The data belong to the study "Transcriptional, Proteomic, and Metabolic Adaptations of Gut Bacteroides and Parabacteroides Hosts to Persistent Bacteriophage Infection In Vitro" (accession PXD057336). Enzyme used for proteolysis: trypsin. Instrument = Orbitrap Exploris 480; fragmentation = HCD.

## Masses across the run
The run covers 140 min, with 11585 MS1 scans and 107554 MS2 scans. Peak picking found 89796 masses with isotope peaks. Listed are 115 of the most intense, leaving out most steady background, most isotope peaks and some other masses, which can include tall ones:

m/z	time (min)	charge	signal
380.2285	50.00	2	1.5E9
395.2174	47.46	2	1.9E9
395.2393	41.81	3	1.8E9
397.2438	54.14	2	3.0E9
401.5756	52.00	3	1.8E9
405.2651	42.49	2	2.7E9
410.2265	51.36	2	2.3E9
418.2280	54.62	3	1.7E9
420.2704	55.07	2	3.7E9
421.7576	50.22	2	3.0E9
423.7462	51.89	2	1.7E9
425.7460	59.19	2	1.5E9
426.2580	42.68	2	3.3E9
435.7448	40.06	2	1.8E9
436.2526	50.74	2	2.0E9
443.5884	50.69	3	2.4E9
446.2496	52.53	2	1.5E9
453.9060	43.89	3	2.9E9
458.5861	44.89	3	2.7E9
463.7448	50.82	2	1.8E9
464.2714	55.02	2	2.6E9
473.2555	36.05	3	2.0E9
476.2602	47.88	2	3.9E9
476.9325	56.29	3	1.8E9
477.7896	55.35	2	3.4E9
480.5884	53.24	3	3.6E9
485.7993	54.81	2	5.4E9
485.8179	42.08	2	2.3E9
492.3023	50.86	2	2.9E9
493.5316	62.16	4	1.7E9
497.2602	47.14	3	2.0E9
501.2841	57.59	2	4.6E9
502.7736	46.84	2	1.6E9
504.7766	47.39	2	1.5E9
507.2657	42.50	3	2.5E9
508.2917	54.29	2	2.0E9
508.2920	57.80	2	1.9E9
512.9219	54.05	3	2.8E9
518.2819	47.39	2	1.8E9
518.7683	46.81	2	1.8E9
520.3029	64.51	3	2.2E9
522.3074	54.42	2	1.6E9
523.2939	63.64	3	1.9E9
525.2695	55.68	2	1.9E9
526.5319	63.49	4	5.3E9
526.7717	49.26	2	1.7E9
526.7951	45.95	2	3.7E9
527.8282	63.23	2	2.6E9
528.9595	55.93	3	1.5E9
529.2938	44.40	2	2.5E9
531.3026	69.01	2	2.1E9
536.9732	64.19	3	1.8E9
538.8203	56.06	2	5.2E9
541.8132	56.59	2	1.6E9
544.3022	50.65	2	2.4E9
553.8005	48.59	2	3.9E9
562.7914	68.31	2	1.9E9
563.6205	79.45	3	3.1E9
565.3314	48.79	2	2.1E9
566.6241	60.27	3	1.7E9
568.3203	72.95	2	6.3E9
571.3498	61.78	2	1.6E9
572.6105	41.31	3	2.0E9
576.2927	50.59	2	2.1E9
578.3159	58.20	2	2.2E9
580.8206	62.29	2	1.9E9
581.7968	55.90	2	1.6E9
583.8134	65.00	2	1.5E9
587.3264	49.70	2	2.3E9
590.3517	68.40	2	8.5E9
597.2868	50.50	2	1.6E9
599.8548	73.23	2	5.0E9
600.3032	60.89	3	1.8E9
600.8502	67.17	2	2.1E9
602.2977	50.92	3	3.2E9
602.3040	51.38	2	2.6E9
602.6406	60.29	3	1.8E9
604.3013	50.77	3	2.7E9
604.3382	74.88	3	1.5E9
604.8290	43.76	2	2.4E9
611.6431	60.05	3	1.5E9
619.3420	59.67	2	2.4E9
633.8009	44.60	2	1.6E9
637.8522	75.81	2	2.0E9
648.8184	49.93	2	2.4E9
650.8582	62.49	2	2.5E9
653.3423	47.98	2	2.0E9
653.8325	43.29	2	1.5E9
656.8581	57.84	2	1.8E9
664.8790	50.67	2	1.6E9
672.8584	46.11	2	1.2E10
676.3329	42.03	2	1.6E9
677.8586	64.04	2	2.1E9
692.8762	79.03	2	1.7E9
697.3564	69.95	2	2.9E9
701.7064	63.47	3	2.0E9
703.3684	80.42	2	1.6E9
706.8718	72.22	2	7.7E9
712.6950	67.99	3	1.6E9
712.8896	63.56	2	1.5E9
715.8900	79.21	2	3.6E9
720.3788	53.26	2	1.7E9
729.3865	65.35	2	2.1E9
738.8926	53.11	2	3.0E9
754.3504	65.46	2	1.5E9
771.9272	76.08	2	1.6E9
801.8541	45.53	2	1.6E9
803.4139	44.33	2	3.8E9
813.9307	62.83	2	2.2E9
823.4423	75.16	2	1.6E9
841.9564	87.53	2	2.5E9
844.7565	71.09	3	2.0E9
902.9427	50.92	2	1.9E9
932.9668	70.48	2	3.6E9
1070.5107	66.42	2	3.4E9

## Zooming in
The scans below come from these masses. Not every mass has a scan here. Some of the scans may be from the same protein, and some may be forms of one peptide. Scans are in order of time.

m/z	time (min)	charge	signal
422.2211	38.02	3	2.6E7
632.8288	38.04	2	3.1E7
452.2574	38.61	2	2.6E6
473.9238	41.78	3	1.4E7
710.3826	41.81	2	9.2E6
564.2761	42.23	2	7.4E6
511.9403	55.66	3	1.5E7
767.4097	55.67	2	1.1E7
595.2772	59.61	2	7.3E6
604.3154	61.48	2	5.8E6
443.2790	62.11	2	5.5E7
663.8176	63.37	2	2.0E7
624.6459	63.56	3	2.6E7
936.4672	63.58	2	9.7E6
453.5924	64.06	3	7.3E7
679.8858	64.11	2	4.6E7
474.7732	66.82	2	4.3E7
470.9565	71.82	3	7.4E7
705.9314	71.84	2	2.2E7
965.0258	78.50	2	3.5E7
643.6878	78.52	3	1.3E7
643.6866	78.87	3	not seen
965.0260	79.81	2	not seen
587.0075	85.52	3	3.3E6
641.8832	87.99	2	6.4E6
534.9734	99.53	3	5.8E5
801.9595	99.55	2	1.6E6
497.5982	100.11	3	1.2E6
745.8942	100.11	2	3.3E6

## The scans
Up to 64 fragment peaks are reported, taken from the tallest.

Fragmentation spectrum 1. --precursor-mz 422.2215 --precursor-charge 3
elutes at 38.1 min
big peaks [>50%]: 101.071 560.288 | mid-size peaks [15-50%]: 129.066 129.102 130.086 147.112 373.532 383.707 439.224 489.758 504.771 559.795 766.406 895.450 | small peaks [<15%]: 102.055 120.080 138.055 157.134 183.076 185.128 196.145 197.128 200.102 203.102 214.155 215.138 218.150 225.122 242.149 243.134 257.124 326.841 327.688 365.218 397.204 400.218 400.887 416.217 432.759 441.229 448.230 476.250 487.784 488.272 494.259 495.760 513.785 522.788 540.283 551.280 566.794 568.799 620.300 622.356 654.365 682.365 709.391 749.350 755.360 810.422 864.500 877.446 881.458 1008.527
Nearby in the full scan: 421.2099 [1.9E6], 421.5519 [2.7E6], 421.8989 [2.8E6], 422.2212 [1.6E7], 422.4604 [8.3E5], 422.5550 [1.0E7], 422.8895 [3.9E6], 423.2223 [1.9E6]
First choice: GAQLEGSKEFAK, 0.99
Protein: Phosphoribosylamine--glycine ligase (purD, A0A414KYW1, Bacteroides intestinalis)
Annotated peaks:
101.071 → a2
102.055 → imm E
120.080 → imm F
129.066 → b2
129.102 → y1-H2O
130.086 → y1-NH3
147.112 → y1
200.102 → int. AQ
214.155 → int. QL-CO
215.138 → int. LE-CO
218.150 → y2
225.122 → int. LE-H2O
242.149 → int. QL
243.134 → int. LE
257.124 → b3
365.218 → y3
383.707 → y7++
416.217 → p-H2O+++
439.224 → y8-H2O++
448.230 → y8++
476.250 → y4-H2O
494.259 → y4
495.760 → y9-H2O++
504.771 → y9++
559.795 → y10-H2O++
560.288 → y10-NH3++
568.799 → y10++
622.356 → y5
709.391 → y6
766.406 → y7
877.446 → y8-H2O
895.450 → y8
1008.527 → y9

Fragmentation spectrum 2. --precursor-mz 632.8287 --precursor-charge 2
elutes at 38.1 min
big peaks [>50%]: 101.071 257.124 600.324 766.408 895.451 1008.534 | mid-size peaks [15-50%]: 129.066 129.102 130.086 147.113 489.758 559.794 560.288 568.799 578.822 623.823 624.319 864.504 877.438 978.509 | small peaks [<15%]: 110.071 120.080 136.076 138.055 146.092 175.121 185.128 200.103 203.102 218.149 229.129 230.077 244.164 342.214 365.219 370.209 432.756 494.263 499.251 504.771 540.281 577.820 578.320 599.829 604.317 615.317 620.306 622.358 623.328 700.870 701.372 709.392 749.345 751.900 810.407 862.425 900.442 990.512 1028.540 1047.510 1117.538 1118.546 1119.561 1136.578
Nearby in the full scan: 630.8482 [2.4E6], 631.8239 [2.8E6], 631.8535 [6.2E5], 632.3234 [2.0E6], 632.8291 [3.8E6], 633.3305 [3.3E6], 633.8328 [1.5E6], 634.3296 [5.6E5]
Same neutral mass as scan 1, at another charge and at about the same time. Recurring here: scan 1's y4, y5, y6, y7, y8, y9, y9++ and y10++.
First choice: GAQLEGSKEFAK, 0.99
Protein: Phosphoribosylamine--glycine ligase (purD, A0A414KYW1, Bacteroides intestinalis)
Annotated peaks:
101.071 → a2
120.080 → imm F
129.066 → b2
129.102 → y1-H2O
130.086 → y1-NH3
147.113 → y1
200.103 → int. AQ
218.149 → y2
229.129 → a3
257.124 → b3
342.214 → a4
365.219 → y3
370.209 → b4
494.263 → y4
499.251 → b5
504.771 → y9++
559.794 → y10-H2O++
560.288 → y10-NH3++
568.799 → y10++
604.317 → y11++
622.358 → y5
623.823 → p-H2O++
624.319 → p-NH3++
709.392 → y6
766.408 → y7
877.438 → y8-H2O
895.451 → y8
900.442 → b9
1008.534 → y9
1047.510 → b10
1118.546 → b11
1119.561 → y10-NH3

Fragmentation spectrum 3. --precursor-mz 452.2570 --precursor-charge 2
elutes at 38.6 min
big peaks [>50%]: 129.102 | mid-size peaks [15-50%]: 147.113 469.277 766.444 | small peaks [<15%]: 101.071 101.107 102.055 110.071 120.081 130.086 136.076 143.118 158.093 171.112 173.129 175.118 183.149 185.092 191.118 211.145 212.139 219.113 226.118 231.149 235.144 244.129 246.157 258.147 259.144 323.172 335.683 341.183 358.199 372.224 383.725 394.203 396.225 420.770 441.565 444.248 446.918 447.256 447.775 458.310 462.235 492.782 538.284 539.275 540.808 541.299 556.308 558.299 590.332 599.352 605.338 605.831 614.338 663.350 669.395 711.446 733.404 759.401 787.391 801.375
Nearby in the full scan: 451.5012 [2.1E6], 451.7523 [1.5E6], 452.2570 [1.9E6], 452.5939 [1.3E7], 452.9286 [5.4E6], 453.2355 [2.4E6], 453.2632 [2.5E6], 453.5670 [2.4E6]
First choice: VAQM[Oxidation]VIAR, 0.90
Protein: Deoxyuridine 5'-triphosphate nucleotidohydrolase (dut, A0A412YLS7, Bacteroides intestinalis)
Annotated peaks:
101.071 → imm Q
143.118 → a2
158.093 → y1-NH3
171.112 → b2
175.118 → y1
246.157 → y2
394.203 → y7-NH3++
458.310 → y4
605.338 → y5
733.404 → y6

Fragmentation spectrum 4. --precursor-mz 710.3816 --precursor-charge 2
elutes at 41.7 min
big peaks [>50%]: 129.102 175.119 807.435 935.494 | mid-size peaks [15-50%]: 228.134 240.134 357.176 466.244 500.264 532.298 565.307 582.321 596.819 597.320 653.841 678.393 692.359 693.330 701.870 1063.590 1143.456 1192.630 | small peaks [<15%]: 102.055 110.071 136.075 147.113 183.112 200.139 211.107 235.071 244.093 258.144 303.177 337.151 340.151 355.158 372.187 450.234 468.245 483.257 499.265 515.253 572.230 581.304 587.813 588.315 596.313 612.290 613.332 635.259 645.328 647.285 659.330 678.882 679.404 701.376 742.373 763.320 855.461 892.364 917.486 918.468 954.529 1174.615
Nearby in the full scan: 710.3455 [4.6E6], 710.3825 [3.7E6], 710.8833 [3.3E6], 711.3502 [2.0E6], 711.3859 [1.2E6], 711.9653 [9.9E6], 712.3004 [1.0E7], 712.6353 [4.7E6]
First choice: INEKQELVYQR, 0.99
Protein: Beta-galactosidase large subunit (lacL, A0A6N2WWP8, Bacteroides intestinalis)
Annotated peaks:
102.055 → imm E
136.075 → imm Y
175.119 → y1
200.139 → a2
211.107 → b2-NH3
228.134 → b2
240.134 → int. EK-H2O
244.093 → int. NE
258.144 → int. EK
303.177 → y2
340.151 → b3-NH3
357.176 → b3
372.187 → int. NEK
466.244 → y3
468.245 → y7++
532.298 → y8++
565.307 → y4
587.813 → y9-H2O++
588.315 → y9-H2O++ M+1
596.819 → y9++
597.320 → y9++ M+1
613.332 → b5
645.328 → y10-NH3++
653.841 → y10++
678.393 → y5
701.376 → p-H2O++
701.870 → p-NH3++
742.373 → b6
807.435 → y6
855.461 → b7
917.486 → y7-H2O
918.468 → y7-NH3
935.494 → y7
954.529 → b8
1063.590 → y8
1174.615 → y9-H2O
1192.630 → y9

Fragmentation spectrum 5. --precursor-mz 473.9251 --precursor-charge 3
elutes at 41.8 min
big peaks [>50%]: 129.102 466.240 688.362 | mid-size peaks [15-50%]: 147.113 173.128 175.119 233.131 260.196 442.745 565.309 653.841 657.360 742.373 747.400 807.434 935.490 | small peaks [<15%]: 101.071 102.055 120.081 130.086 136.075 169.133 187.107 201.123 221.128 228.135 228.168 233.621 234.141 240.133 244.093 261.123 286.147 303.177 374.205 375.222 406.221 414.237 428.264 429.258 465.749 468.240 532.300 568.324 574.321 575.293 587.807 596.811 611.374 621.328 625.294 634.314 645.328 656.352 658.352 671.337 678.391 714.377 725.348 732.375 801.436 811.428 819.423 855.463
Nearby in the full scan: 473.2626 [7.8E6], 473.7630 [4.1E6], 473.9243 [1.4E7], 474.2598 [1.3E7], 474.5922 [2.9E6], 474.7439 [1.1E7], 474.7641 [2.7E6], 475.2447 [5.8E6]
The same neutral mass as scan 4, in a different charge state and at about the same time. Shared peaks include scan 4's y2, y3, y4, y5, y6, y7, y8++ and y10++.
First choice: INEKQELVYQR, 0.99
Protein: Beta-galactosidase large subunit (lacL, A0A6N2WWP8, Bacteroides intestinalis)
Annotated peaks:
101.071 → imm Q
102.055 → imm E
136.075 → imm Y
175.119 → y1
228.135 → b2
233.621 → y3++
286.147 → y2-NH3
303.177 → y2
466.240 → y3
532.300 → y8++
565.309 → y4
587.807 → y9-H2O++
645.328 → y10-NH3++
653.841 → y10++
678.391 → y5
714.377 → a6
725.348 → b6-NH3
742.373 → b6
807.434 → y6
855.463 → b7
935.490 → y7

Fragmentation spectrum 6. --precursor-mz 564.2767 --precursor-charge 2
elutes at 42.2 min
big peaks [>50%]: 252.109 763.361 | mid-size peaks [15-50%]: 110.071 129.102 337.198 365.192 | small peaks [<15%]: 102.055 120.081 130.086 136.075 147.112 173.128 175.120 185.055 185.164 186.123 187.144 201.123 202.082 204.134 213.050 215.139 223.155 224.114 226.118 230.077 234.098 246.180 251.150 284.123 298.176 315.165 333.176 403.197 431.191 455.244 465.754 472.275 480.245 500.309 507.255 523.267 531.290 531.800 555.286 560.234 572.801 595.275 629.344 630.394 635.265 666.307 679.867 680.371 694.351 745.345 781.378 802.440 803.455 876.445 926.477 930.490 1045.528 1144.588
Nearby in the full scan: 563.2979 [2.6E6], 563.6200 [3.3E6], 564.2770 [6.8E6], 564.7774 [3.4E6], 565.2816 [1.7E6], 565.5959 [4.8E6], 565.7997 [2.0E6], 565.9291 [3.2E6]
First choice: GGHIPADFEGK, 0.99
Protein: Beta-galactosidase large subunit (lacL, A0A6N2WWP8, Bacteroides intestinalis)
Annotated peaks:
102.055 → imm E
110.071 → imm H
120.081 → imm F
129.102 → y1-H2O
130.086 → y1-NH3
147.112 → y1
186.123 → y2-H2O
204.134 → y2
223.155 → int. HI-CO
224.114 → a3
234.098 → b3-H2O
251.150 → int. HI
252.109 → b3
284.123 → int. PAD
315.165 → y3-H2O
333.176 → y3
337.198 → a4
365.192 → b4
431.191 → int. PADF
480.245 → y4
507.255 → y9++
560.234 → int. PADFE
595.275 → y5
666.307 → y6
745.345 → y7-H2O
763.361 → y7
876.445 → y8

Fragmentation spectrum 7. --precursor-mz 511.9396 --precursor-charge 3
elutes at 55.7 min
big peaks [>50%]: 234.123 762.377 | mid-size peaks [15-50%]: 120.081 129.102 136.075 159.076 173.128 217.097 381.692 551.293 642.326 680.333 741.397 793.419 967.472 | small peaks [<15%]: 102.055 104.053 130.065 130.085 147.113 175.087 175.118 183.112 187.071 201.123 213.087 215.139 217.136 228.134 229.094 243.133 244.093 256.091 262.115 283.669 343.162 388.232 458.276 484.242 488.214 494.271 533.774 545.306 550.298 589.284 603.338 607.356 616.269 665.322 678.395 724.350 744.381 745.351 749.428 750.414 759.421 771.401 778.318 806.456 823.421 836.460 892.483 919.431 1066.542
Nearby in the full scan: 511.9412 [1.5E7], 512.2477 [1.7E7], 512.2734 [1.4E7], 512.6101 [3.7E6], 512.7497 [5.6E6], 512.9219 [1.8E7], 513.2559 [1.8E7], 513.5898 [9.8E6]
First choice: VKGEPMVIEYNVR, 0.99
Protein: Phosphoribosylamine--glycine ligase (purD, A0A414KYW1, Bacteroides intestinalis)
Annotated peaks:
102.055 → imm E
104.053 → imm M
136.075 → imm Y
175.118 → y1
388.232 → y3
551.293 → y4
642.326 → b6
680.333 → y5
741.397 → b7
793.419 → y6
836.460 → b8-H2O
892.483 → y7
Apparently also in the isolation window: DASAALYGVR [z=2] - b2 187.071, y4 494.271, y5 607.356, y6 678.395, y7 749.428

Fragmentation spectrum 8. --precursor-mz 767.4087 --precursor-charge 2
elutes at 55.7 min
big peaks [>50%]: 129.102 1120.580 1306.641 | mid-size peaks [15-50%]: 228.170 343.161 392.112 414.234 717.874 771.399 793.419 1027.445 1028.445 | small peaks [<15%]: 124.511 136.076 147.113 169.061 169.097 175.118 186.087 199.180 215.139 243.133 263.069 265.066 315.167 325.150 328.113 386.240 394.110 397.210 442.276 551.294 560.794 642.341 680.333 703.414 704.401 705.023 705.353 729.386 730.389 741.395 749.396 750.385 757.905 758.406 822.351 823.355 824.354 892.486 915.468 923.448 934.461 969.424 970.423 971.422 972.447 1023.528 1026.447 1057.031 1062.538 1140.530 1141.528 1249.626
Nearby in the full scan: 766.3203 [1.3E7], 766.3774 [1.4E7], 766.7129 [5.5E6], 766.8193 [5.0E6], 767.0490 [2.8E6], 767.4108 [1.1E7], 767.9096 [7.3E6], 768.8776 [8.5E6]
The same neutral mass as scan 7, in a different charge state and at about the same time. Shared peaks include scan 7's b7, y1, y4, y5, y6 and y7.
First choice: VKGEPMVIEYNVR, 0.99
Protein: Phosphoribosylamine--glycine ligase (purD, A0A414KYW1, Bacteroides intestinalis)
Annotated peaks:
136.076 → imm Y
175.118 → y1
228.170 → b2
315.167 → int. KGE
386.240 → a4
397.210 → y6++
414.234 → b4
551.294 → y4
560.794 → y9++
680.333 → y5
717.874 → y12++
741.395 → b7
758.406 → p-H2O++
793.419 → y6
892.486 → y7
1023.528 → y8
1120.580 → y9
1249.626 → y10
1306.641 → y11
Apparently also in the isolation window: M[Oxidation]DELGFGNC[Carbamidomethyl]TNTR [z=2] - b2 263.069, b3 392.112, y7 822.351, y8 969.424, y9 1026.447

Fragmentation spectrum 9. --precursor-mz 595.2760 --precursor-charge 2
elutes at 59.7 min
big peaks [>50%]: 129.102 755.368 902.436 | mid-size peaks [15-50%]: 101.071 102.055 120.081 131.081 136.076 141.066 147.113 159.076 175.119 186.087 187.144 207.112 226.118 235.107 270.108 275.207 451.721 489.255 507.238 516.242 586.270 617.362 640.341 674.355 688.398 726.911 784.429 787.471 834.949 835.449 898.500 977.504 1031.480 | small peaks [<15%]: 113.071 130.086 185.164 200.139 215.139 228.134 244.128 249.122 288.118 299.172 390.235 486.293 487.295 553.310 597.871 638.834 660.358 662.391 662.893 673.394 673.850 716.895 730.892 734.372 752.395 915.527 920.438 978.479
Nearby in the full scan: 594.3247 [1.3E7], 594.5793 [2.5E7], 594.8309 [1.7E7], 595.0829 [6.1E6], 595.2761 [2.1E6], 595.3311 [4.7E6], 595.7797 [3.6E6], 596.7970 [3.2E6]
First choice: SAESEGYYRK, 0.90
Protein: Beta-galactosidase large subunit (lacL, A0A6N2WWP8, Bacteroides intestinalis)
Annotated peaks:
102.055 → imm E
129.102 → y1-H2O
130.086 → y1-NH3
131.081 → a2
136.076 → imm Y
141.066 → b2-H2O
147.113 → y1
159.076 → b2
270.108 → b3-H2O
288.118 → b3
451.721 → y7++
507.238 → y8-H2O++
516.242 → y8++
586.270 → p-H2O++
902.436 → y7
1031.480 → y8

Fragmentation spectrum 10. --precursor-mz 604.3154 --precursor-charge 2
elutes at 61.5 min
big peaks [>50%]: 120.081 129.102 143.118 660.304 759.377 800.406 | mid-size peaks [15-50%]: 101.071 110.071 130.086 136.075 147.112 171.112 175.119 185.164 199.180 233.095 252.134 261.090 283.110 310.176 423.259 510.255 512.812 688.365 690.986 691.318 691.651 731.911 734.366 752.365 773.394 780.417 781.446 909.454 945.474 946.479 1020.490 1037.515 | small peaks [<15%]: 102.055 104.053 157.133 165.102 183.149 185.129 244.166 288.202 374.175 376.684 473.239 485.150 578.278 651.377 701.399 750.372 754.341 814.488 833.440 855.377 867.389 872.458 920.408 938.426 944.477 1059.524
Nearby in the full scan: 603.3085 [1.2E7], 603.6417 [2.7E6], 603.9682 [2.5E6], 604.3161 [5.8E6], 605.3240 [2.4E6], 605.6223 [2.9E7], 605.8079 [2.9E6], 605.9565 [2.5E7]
First choice: GLQEEDILYK, 0.99
Protein: Phosphoribosylamine--glycine ligase (purD, A0A414KYW1, Bacteroides intestinalis)
Annotated peaks:
101.071 → imm Q
102.055 → imm E
129.102 → y1-H2O
130.086 → y1-NH3
136.075 → imm Y
143.118 → a2
147.112 → y1
171.112 → b2
310.176 → y2
423.259 → y3
510.255 → y8-H2O++
651.377 → y5
780.417 → y6
909.454 → y7
1020.490 → y8-NH3
1037.515 → y8
Apparently also in the isolation window: QRPYDVIADPTM[Oxidation]YPK [z=3] - y2 244.166, b5 660.304, y6 752.365, b6 759.377, y7 867.389, b7 872.458, y8 938.426

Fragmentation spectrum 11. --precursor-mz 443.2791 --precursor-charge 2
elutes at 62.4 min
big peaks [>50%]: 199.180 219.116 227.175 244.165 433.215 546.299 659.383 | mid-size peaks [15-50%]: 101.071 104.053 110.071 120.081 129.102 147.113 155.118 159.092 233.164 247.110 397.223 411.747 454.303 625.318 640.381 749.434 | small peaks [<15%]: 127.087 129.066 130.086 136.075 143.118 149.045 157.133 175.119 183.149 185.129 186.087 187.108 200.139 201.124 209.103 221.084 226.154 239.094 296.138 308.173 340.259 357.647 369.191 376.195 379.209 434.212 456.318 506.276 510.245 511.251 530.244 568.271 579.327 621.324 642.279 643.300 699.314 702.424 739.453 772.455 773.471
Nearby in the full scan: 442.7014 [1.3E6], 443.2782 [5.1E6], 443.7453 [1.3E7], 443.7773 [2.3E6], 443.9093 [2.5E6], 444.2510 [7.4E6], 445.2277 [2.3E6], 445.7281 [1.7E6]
First choice: ILLLGSGGR, 0.95
Protein: Phosphoribosylamine--glycine ligase (purD, A0A414KYW1, Bacteroides intestinalis)
Annotated peaks:
175.119 → y1
199.180 → a2
227.175 → b2
340.259 → b3
376.195 → y4
433.215 → y5
546.299 → y6
659.383 → y7
Apparently also in the isolation window: M[Oxidation]VWPIPK [z=2] - y1 147.113, y2 244.165, b2 247.110, y4 454.303, b4 530.244, y5 640.381, y6 739.453

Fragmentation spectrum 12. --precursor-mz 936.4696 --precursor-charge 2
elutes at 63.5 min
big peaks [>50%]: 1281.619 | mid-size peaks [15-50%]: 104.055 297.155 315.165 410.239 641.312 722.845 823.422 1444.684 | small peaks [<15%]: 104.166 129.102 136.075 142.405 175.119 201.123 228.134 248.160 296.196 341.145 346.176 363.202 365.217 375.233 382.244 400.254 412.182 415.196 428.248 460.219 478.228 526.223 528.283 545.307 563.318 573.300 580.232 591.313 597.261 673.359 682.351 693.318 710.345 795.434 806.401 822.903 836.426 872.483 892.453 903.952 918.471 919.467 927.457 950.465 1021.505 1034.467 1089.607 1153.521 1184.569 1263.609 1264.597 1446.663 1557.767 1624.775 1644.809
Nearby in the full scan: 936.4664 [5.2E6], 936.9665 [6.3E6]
First choice: GGISIYPYANYGRPDTK, 0.99
Protein: NADPH-dependent 7-cyano-7-deazaguanine reductase (queF, A0A6N2XJM3, Bacteroides intestinalis)
Annotated peaks:
129.102 → y1-H2O
136.075 → imm Y
201.123 → int. IS
228.134 → b3
248.160 → y2
297.155 → b4-H2O
315.165 → b4
400.254 → a5
410.239 → b5-H2O
428.248 → b5
563.318 → a6
573.300 → b6-H2O
591.313 → b6
641.312 → y11++
673.359 → y6
722.845 → y12++
822.903 → y14++
836.426 → y7
927.457 → p-H2O++
950.465 → y8
1021.505 → y9
1184.569 → y10
1263.609 → y11-H2O
1264.597 → y11-NH3
1281.619 → y11
1444.684 → y12
1557.767 → y13
1624.775 → b15
1644.809 → y14

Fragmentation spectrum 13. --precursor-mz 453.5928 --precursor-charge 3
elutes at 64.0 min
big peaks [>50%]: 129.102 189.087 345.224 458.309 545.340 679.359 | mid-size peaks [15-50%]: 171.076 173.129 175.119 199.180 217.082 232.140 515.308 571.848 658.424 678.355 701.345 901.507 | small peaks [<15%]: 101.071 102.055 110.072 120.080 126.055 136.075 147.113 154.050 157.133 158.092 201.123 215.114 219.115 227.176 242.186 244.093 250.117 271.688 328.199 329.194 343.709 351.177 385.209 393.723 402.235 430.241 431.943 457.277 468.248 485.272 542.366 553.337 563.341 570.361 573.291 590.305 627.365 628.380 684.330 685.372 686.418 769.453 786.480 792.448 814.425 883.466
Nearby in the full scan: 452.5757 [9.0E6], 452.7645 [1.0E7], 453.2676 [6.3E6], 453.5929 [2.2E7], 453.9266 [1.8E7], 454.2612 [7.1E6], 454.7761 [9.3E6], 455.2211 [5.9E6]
First choice: SELKDQLSLLGR, 0.99
Protein: NADPH-dependent 7-cyano-7-deazaguanine reductase (queF, A0A6N2XJM3, Bacteroides intestinalis)
Annotated peaks:
101.071 → imm Q
102.055 → imm E
158.092 → y1-NH3
173.129 → int. LS-CO
175.119 → y1
189.087 → a2
199.180 → int. LL-CO
201.123 → int. LS
215.114 → y2-NH3
217.082 → b2
227.176 → int. LL
232.140 → y2
242.186 → int. LK
244.093 → int. DQ
328.199 → y3-NH3
345.224 → y3
351.177 → b6++
458.309 → y4
485.272 → int. LKDQ
515.308 → y9++
545.340 → y5
571.848 → y10++
573.291 → b5
627.365 → y11-H2O++
658.424 → y6
701.345 → b6
769.453 → y7-NH3
786.480 → y7
814.425 → b7
901.507 → y8

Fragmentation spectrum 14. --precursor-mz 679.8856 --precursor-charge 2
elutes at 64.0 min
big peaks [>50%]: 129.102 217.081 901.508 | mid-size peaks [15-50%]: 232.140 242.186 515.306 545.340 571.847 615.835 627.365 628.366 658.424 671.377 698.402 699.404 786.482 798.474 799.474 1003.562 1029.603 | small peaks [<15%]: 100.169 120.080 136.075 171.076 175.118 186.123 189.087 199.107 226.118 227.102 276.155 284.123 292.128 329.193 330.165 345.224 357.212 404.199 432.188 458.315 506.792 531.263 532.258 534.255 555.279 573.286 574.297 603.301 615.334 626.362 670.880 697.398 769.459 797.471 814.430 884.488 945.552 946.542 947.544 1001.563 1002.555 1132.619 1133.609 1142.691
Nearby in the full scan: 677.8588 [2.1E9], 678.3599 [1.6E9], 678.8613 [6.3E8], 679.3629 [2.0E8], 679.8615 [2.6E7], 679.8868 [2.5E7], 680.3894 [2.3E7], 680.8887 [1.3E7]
Same neutral mass as scan 13, in a different charge state and at about the same time. Recurring here: scan 13's y2, y3, y5, y6, y7, y8, y9++ and y10++.
First choice: SELKDQLSLLGR, 0.99
Protein: NADPH-dependent 7-cyano-7-deazaguanine reductase (queF, A0A6N2XJM3, Bacteroides intestinalis)
Annotated peaks:
175.118 → y1
189.087 → a2
217.081 → b2
232.140 → y2
242.186 → int. LK
330.165 → b3
345.224 → y3
357.212 → int. LKD
506.792 → y9-NH3++
515.306 → y9++
545.340 → y5
555.279 → b5-H2O
571.847 → y10++
573.286 → b5
627.365 → y11-H2O++
658.424 → y6
670.880 → p-H2O++
671.377 → p-NH3++
769.459 → y7-NH3
786.482 → y7
814.430 → b7
884.488 → y8-NH3
901.508 → y8
1029.603 → y9
1142.691 → y10

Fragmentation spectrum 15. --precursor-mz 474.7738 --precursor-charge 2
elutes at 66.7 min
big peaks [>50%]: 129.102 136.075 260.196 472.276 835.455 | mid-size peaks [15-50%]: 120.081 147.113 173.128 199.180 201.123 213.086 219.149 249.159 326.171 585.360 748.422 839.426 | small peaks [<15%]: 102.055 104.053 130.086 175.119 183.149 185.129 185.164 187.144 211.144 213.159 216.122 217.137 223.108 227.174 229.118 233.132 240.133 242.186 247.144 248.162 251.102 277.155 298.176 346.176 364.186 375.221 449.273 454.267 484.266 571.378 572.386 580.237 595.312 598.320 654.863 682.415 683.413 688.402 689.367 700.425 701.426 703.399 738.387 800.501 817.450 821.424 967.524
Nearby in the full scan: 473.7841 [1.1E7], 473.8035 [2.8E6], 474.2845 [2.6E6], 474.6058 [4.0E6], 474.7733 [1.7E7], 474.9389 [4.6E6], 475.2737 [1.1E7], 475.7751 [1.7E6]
First choice: ISYIPDIK, 0.99
Protein: NADPH-dependent 7-cyano-7-deazaguanine reductase (queF, A0A6N2XJM3, Bacteroides intestinalis)
Annotated peaks:
129.102 → y1-H2O
130.086 → y1-NH3
136.075 → imm Y
147.113 → y1
173.128 → a2
183.149 → int. IP-CO
201.123 → b2
211.144 → int. IP
213.086 → int. PD
223.108 → int. SY-CO
229.118 → int. DI
242.186 → y2-H2O
249.159 → int. YI-CO
251.102 → int. SY
260.196 → y2
277.155 → int. YI
326.171 → int. IPD
346.176 → b3-H2O
364.186 → b3
375.221 → y3
454.267 → y4-H2O
472.276 → y4
585.360 → y5
748.422 → y6
817.450 → y7-H2O
835.455 → y7

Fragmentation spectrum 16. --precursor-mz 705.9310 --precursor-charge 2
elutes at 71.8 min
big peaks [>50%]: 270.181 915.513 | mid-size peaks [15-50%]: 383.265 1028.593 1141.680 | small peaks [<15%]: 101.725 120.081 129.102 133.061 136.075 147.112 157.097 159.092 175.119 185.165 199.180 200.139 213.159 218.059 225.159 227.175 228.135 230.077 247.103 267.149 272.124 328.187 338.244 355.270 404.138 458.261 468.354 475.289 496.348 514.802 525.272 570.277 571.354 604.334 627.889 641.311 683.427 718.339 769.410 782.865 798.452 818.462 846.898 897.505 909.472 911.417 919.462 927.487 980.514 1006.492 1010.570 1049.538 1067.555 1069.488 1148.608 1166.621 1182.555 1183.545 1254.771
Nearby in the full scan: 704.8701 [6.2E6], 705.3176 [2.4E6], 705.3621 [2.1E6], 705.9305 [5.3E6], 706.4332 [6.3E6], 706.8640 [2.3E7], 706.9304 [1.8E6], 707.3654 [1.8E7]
First choice: GVLILPTLEEAKK, 0.99
Protein: Phosphoribosylamine--glycine ligase (purD, A0A414KYW1, Bacteroides intestinalis)
Annotated peaks:
129.102 → a2
147.112 → y1
157.097 → b2
185.165 → int. VL-CO
199.180 → int. LI-CO
200.139 → int. AK
213.159 → int. VL
227.175 → int. LI
270.181 → b3
355.270 → a4
383.265 → b4
458.261 → y8++
468.354 → a5
475.289 → y4
496.348 → b5
514.802 → y9++
570.277 → int. PTLEE
604.334 → y5
627.889 → y11++
641.311 → int. PTLEEA
818.462 → y7
897.505 → y8-H2O
915.513 → y8
1028.593 → y9
1141.680 → y10
1254.771 → y11

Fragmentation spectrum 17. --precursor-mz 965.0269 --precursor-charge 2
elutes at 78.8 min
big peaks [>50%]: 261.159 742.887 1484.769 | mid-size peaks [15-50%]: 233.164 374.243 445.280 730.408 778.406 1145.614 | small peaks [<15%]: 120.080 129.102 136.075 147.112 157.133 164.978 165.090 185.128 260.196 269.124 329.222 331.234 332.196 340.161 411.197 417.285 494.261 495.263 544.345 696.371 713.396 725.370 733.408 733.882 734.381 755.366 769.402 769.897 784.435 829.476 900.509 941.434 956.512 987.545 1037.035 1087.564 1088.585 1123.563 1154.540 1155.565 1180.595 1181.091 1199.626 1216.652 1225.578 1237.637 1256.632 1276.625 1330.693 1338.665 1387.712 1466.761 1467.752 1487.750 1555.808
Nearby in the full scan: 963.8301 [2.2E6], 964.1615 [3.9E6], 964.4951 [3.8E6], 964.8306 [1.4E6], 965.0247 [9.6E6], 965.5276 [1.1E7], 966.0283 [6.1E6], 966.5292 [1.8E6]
First choice: LFIAPGNAGTSAVGENVAIK, 0.99
Protein: Phosphoribosylamine--glycine ligase (purD, A0A414KYW1, Bacteroides intestinalis)
Annotated peaks:
120.080 → imm F
129.102 → y1-H2O
147.112 → y1
157.133 → int. IA-CO
185.128 → int. IA
233.164 → a2
260.196 → y2
261.159 → b2
269.124 → int. PGN
331.234 → y3
332.196 → int. FIA
340.161 → int. APGN
374.243 → b3
417.285 → a4
445.280 → b4
544.345 → y5
696.371 → b7-NH3
713.396 → b7
730.408 → y7
733.882 → y16-H2O++
734.381 → y16-NH3++
742.887 → y16++
769.402 → y17-H2O++
769.897 → y17-NH3++
778.406 → y17++
784.435 → b8
829.476 → y8
900.509 → y9
956.512 → p-NH3++
987.545 → y10
1088.585 → y11
1145.614 → y12
1216.652 → y13
1330.693 → y14
1387.712 → y15
1466.761 → y16-H2O
1467.752 → y16-NH3
1484.769 → y16
1555.808 → y17

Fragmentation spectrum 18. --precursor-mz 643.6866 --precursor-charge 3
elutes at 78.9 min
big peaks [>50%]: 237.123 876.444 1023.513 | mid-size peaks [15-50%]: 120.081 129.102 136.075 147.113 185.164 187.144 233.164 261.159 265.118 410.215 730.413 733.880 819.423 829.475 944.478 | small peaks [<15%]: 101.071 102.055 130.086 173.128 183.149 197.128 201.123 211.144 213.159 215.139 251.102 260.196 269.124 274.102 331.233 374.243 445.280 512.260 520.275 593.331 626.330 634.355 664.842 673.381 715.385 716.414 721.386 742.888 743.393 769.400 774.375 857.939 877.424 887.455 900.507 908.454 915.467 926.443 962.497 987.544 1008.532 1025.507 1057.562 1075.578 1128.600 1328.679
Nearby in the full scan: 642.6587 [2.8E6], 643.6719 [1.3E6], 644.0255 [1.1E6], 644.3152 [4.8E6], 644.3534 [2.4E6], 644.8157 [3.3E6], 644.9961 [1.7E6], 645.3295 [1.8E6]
The same neutral mass as scan 17, at another charge and at about the same time. The peaks in common include scan 17's y1, y2, y3, y7, y8, y9, y10 and y16++.
First choice: LFIAPGNAGTSAVGENVAIK, 0.99
Protein: Phosphoribosylamine--glycine ligase (purD, A0A414KYW1, Bacteroides intestinalis)
Annotated peaks:
102.055 → imm E
120.081 → imm F
129.102 → y1-H2O
130.086 → y1-NH3
147.113 → y1
233.164 → a2
260.196 → y2
261.159 → b2
269.124 → int. PGN
331.233 → y3
374.243 → b3
445.280 → b4
673.381 → y6
730.413 → y7
733.880 → y16-H2O++
742.888 → y16++
743.393 → y16++ M+1
769.400 → y17-H2O++
829.475 → y8
900.507 → y9
987.544 → y10
Apparently also in the isolation window: TYFGPEGELFK [z=2] - b2 265.118, y5 593.331, y7 819.423, y8 876.444, y9 1023.513

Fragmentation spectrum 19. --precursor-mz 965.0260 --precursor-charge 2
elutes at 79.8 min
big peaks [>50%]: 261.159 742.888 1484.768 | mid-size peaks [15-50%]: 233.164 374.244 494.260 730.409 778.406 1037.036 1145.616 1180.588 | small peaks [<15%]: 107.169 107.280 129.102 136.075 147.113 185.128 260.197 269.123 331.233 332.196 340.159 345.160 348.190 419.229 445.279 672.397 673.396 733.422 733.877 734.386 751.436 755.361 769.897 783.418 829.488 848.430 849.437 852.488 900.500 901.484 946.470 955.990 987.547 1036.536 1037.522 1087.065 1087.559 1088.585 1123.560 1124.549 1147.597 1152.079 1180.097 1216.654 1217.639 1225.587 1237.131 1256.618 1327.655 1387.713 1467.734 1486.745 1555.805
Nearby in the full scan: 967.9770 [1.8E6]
The same neutral mass as scan 18, at another charge. Shared peaks include scan 18's b3, b4, y1, y2, y3, y7, y10 and y16++.
First choice: LFIAPGNAGTSAVGENVAIK, 0.99
Protein: Phosphoribosylamine--glycine ligase (purD, A0A414KYW1, Bacteroides intestinalis)
Annotated peaks:
129.102 → y1-H2O
147.113 → y1
185.128 → int. IA
233.164 → a2
260.197 → y2
261.159 → b2
269.123 → int. PGN
331.233 → y3
332.196 → int. FIA
340.159 → int. APGN
374.244 → b3
445.279 → b4
730.409 → y7
733.877 → y16-H2O++
742.888 → y16++
769.897 → y17-NH3++
778.406 → y17++
987.547 → y10
1088.585 → y11
1145.616 → y12
1216.654 → y13
1387.713 → y15
1467.734 → y16-NH3
1484.768 → y16
1555.805 → y17

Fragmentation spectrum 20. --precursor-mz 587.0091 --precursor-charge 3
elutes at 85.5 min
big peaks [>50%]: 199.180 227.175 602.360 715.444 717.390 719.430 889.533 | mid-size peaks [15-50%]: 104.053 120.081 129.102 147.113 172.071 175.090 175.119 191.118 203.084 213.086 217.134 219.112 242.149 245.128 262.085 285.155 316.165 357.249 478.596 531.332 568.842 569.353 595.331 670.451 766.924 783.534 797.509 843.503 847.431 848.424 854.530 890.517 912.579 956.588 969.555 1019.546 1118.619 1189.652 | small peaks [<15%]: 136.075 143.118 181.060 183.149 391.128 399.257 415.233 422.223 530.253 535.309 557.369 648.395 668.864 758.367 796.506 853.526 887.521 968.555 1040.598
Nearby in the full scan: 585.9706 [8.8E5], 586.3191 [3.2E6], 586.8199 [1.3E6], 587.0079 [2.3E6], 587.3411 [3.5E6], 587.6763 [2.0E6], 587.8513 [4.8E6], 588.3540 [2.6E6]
First choice: ILVPFAVESSLSGVGKR, 0.99
Protein: Beta-galactosidase large subunit (lacL, A0A6N2WWP8, Bacteroides intestinalis)
Annotated peaks:
120.081 → imm F
175.119 → y1
199.180 → a2
227.175 → b2
316.165 → int. PFA
415.233 → int. VPFA
478.596 → y14+++
595.331 → y12++
668.864 → y13++
717.390 → y14++
766.924 → y15++
1019.546 → y10
1118.619 → y11
1189.652 → y12
Apparently also in the isolation window: NM[Oxidation]EIISIPLK [z=2] - y1 147.113, b2 262.085, y3 357.249, b3 391.128, y5 557.369, y6 670.451, y7 783.534, y8 912.579

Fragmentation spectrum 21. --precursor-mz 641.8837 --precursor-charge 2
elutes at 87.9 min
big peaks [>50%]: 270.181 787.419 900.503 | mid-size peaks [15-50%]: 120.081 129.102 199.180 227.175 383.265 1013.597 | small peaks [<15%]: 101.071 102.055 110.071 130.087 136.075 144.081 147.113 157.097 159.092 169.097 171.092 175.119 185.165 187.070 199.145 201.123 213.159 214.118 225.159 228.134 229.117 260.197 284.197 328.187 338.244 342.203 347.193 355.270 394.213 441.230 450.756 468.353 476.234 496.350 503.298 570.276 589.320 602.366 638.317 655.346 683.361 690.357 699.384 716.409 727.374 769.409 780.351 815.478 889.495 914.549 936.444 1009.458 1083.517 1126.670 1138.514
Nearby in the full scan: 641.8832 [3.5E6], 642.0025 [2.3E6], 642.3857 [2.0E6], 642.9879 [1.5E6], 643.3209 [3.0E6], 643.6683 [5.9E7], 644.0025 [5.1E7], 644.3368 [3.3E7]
Against scan 16, the neutral mass is about 128.09 Da lighter. Shared peaks include that scan's b2, b3, b4, b5 and y1. Shifted by that mass, divided by the ion's charge: that scan's y4 to 347.193 (y3 here), y5 to 476.234 (y4 here), y8 to 787.419 (y7 here), y8++ to 394.213 (y7++ here), y9 to 900.503 (y8 here).
First choice: GVLILPTLEEAK, 0.99
Protein: Phosphoribosylamine--glycine ligase (purD, A0A414KYW1, Bacteroides intestinalis)
Annotated peaks:
102.055 → imm E
129.102 → a2
130.087 → y1-NH3
147.113 → y1
157.097 → b2
185.165 → int. VL-CO
199.180 → int. LI-CO
201.123 → y2-NH3
213.159 → int. VL
227.175 → int. LI
270.181 → b3
347.193 → y3
355.270 → a4
383.265 → b4
394.213 → y7++
450.756 → y8++
468.353 → a5
476.234 → y4
496.350 → b5
570.276 → int. PTLEE
589.320 → y5
769.409 → y7-H2O
787.419 → y7
900.503 → y8
1126.670 → y10

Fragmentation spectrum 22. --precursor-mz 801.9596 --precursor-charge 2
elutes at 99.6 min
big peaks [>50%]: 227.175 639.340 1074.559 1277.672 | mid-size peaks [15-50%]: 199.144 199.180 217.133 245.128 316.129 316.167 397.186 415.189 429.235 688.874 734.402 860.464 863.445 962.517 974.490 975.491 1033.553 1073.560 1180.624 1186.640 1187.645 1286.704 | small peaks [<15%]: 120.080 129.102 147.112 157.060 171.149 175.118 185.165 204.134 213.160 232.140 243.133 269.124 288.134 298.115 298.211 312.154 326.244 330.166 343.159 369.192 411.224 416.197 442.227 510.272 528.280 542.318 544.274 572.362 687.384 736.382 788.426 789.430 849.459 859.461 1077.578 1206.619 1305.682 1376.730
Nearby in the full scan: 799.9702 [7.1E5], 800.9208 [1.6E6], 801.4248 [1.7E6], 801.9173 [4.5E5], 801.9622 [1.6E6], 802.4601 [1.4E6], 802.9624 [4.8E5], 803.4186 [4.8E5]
Relative to scan 20, this peptide measures about 156.10 Da lighter. Shared peaks include scan 20's b2. Shifted by that mass, divided by the ion's charge: scan 20's y10 to 863.445 (y9 here), y11 to 962.517 (y10 here), y12 to 1033.553 (y11 here), y14++ to 639.340 (y13++ here), y15++ to 688.874 (y14++ here).
First choice: ILVPFAVESSLSGVGK, 0.99
Protein: Beta-galactosidase large subunit (lacL, A0A6N2WWP8, Bacteroides intestinalis)
Annotated peaks:
120.080 → imm F
129.102 → y1-H2O
147.112 → y1
199.180 → a2
204.134 → y2
227.175 → b2
316.167 → int. PFA
326.244 → b3
544.274 → int. PFAVE
639.340 → y13++
688.874 → y14++
734.402 → y8
863.445 → y9
962.517 → y10
1033.553 → y11
1180.624 → y12
1277.672 → y13
1376.730 → y14
Apparently also in the isolation window: EWVIVDATDQVLGR [z=2] - y1 175.118, y2 232.140, b2 316.129, b4 528.280, y7 788.426, y8 859.461, y9 974.490, y10 1073.560, y11 1186.640

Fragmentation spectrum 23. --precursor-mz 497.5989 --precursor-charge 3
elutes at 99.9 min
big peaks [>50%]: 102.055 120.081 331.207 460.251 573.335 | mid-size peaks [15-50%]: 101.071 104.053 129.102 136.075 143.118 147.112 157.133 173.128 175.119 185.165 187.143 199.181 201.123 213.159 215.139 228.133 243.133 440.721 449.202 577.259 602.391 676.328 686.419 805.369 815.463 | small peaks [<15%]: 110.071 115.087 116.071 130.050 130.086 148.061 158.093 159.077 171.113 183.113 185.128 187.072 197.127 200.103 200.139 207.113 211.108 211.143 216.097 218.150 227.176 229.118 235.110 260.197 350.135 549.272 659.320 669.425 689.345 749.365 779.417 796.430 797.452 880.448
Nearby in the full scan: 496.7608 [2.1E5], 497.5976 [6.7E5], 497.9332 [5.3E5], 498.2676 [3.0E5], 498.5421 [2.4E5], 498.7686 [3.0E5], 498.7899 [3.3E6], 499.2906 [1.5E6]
First choice: VQSDFVELLEGVR, 0.99
Protein: Phosphoribosylamine--glycine ligase (purD, A0A414KYW1, Bacteroides intestinalis)
Annotated peaks:
101.071 → imm Q
102.055 → imm E
120.081 → imm F
158.093 → y1-NH3
159.077 → int. EG-CO
175.119 → y1
187.072 → int. EG
199.181 → int. LL-CO
200.139 → a2
201.123 → int. VE-CO
211.108 → b2-NH3
215.139 → int. EL-CO
216.097 → int. QS
227.176 → int. LL
228.133 → b2
229.118 → int. VE
243.133 → int. EL
331.207 → y3
350.135 → int. SDF
449.202 → int. SDFV
460.251 → y4
573.335 → y5
577.259 → b5
676.328 → b6
686.419 → y6
797.452 → y7-H2O
805.369 → b7
815.463 → y7

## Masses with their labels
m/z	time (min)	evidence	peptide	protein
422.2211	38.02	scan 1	GAQLEGSKEFAK	purD
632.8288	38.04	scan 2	GAQLEGSKEFAK	purD
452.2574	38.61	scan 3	VAQM[Oxidation]VIAR	dut
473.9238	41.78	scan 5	INEKQELVYQR	lacL
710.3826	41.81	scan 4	INEKQELVYQR	lacL
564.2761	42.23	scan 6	GGHIPADFEGK	lacL
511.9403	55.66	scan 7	VKGEPMVIEYNVR	purD
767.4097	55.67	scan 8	VKGEPMVIEYNVR	purD
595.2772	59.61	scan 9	SAESEGYYRK	lacL
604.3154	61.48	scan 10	GLQEEDILYK	purD
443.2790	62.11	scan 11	ILLLGSGGR	purD
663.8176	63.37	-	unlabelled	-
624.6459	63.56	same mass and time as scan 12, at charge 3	GGISIYPYANYGRPDTK	queF
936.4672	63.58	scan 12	GGISIYPYANYGRPDTK	queF
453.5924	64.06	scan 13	SELKDQLSLLGR	queF
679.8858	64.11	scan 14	SELKDQLSLLGR	queF
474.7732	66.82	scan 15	ISYIPDIK	queF
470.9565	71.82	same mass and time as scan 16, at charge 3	GVLILPTLEEAKK	purD
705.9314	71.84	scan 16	GVLILPTLEEAKK	purD
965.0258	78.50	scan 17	LFIAPGNAGTSAVGENVAIK	purD
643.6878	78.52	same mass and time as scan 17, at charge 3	LFIAPGNAGTSAVGENVAIK	purD
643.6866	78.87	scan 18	LFIAPGNAGTSAVGENVAIK	purD
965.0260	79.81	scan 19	LFIAPGNAGTSAVGENVAIK	purD
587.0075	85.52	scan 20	ILVPFAVESSLSGVGKR	lacL
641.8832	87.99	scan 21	GVLILPTLEEAK	purD
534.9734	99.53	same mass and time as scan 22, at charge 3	ILVPFAVESSLSGVGK	lacL
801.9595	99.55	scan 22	ILVPFAVESSLSGVGK	lacL
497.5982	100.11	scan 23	VQSDFVELLEGVR	purD
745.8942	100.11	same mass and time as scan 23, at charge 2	VQSDFVELLEGVR	purD

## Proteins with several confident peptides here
- Scans 1, 2, 7, 8, 10, 11, 16, 17, 18, 19, 21 and 23: 8 peptides of Phosphoribosylamine--glycine ligase (purD, A0A414KYW1, Bacteroides intestinalis). These scans cover residues 3-11, 28-47, 100-111, 158-170, 261-270, 280-292 and 305-317 of its 424 residues.
- Scans 4, 5, 6, 9, 20 and 22: 5 peptides of Beta-galactosidase large subunit (lacL, A0A6N2WWP8, Bacteroides intestinalis). These scans cover residues 71-109 and 417-426 of its 605 residues.
- Scans 12, 13, 14 and 15: 3 peptides of NADPH-dependent 7-cyano-7-deazaguanine reductase (queF, A0A6N2XJM3, Bacteroides intestinalis). These scans cover residues 2-13, 64-71 and 122-138 of its 151 residues.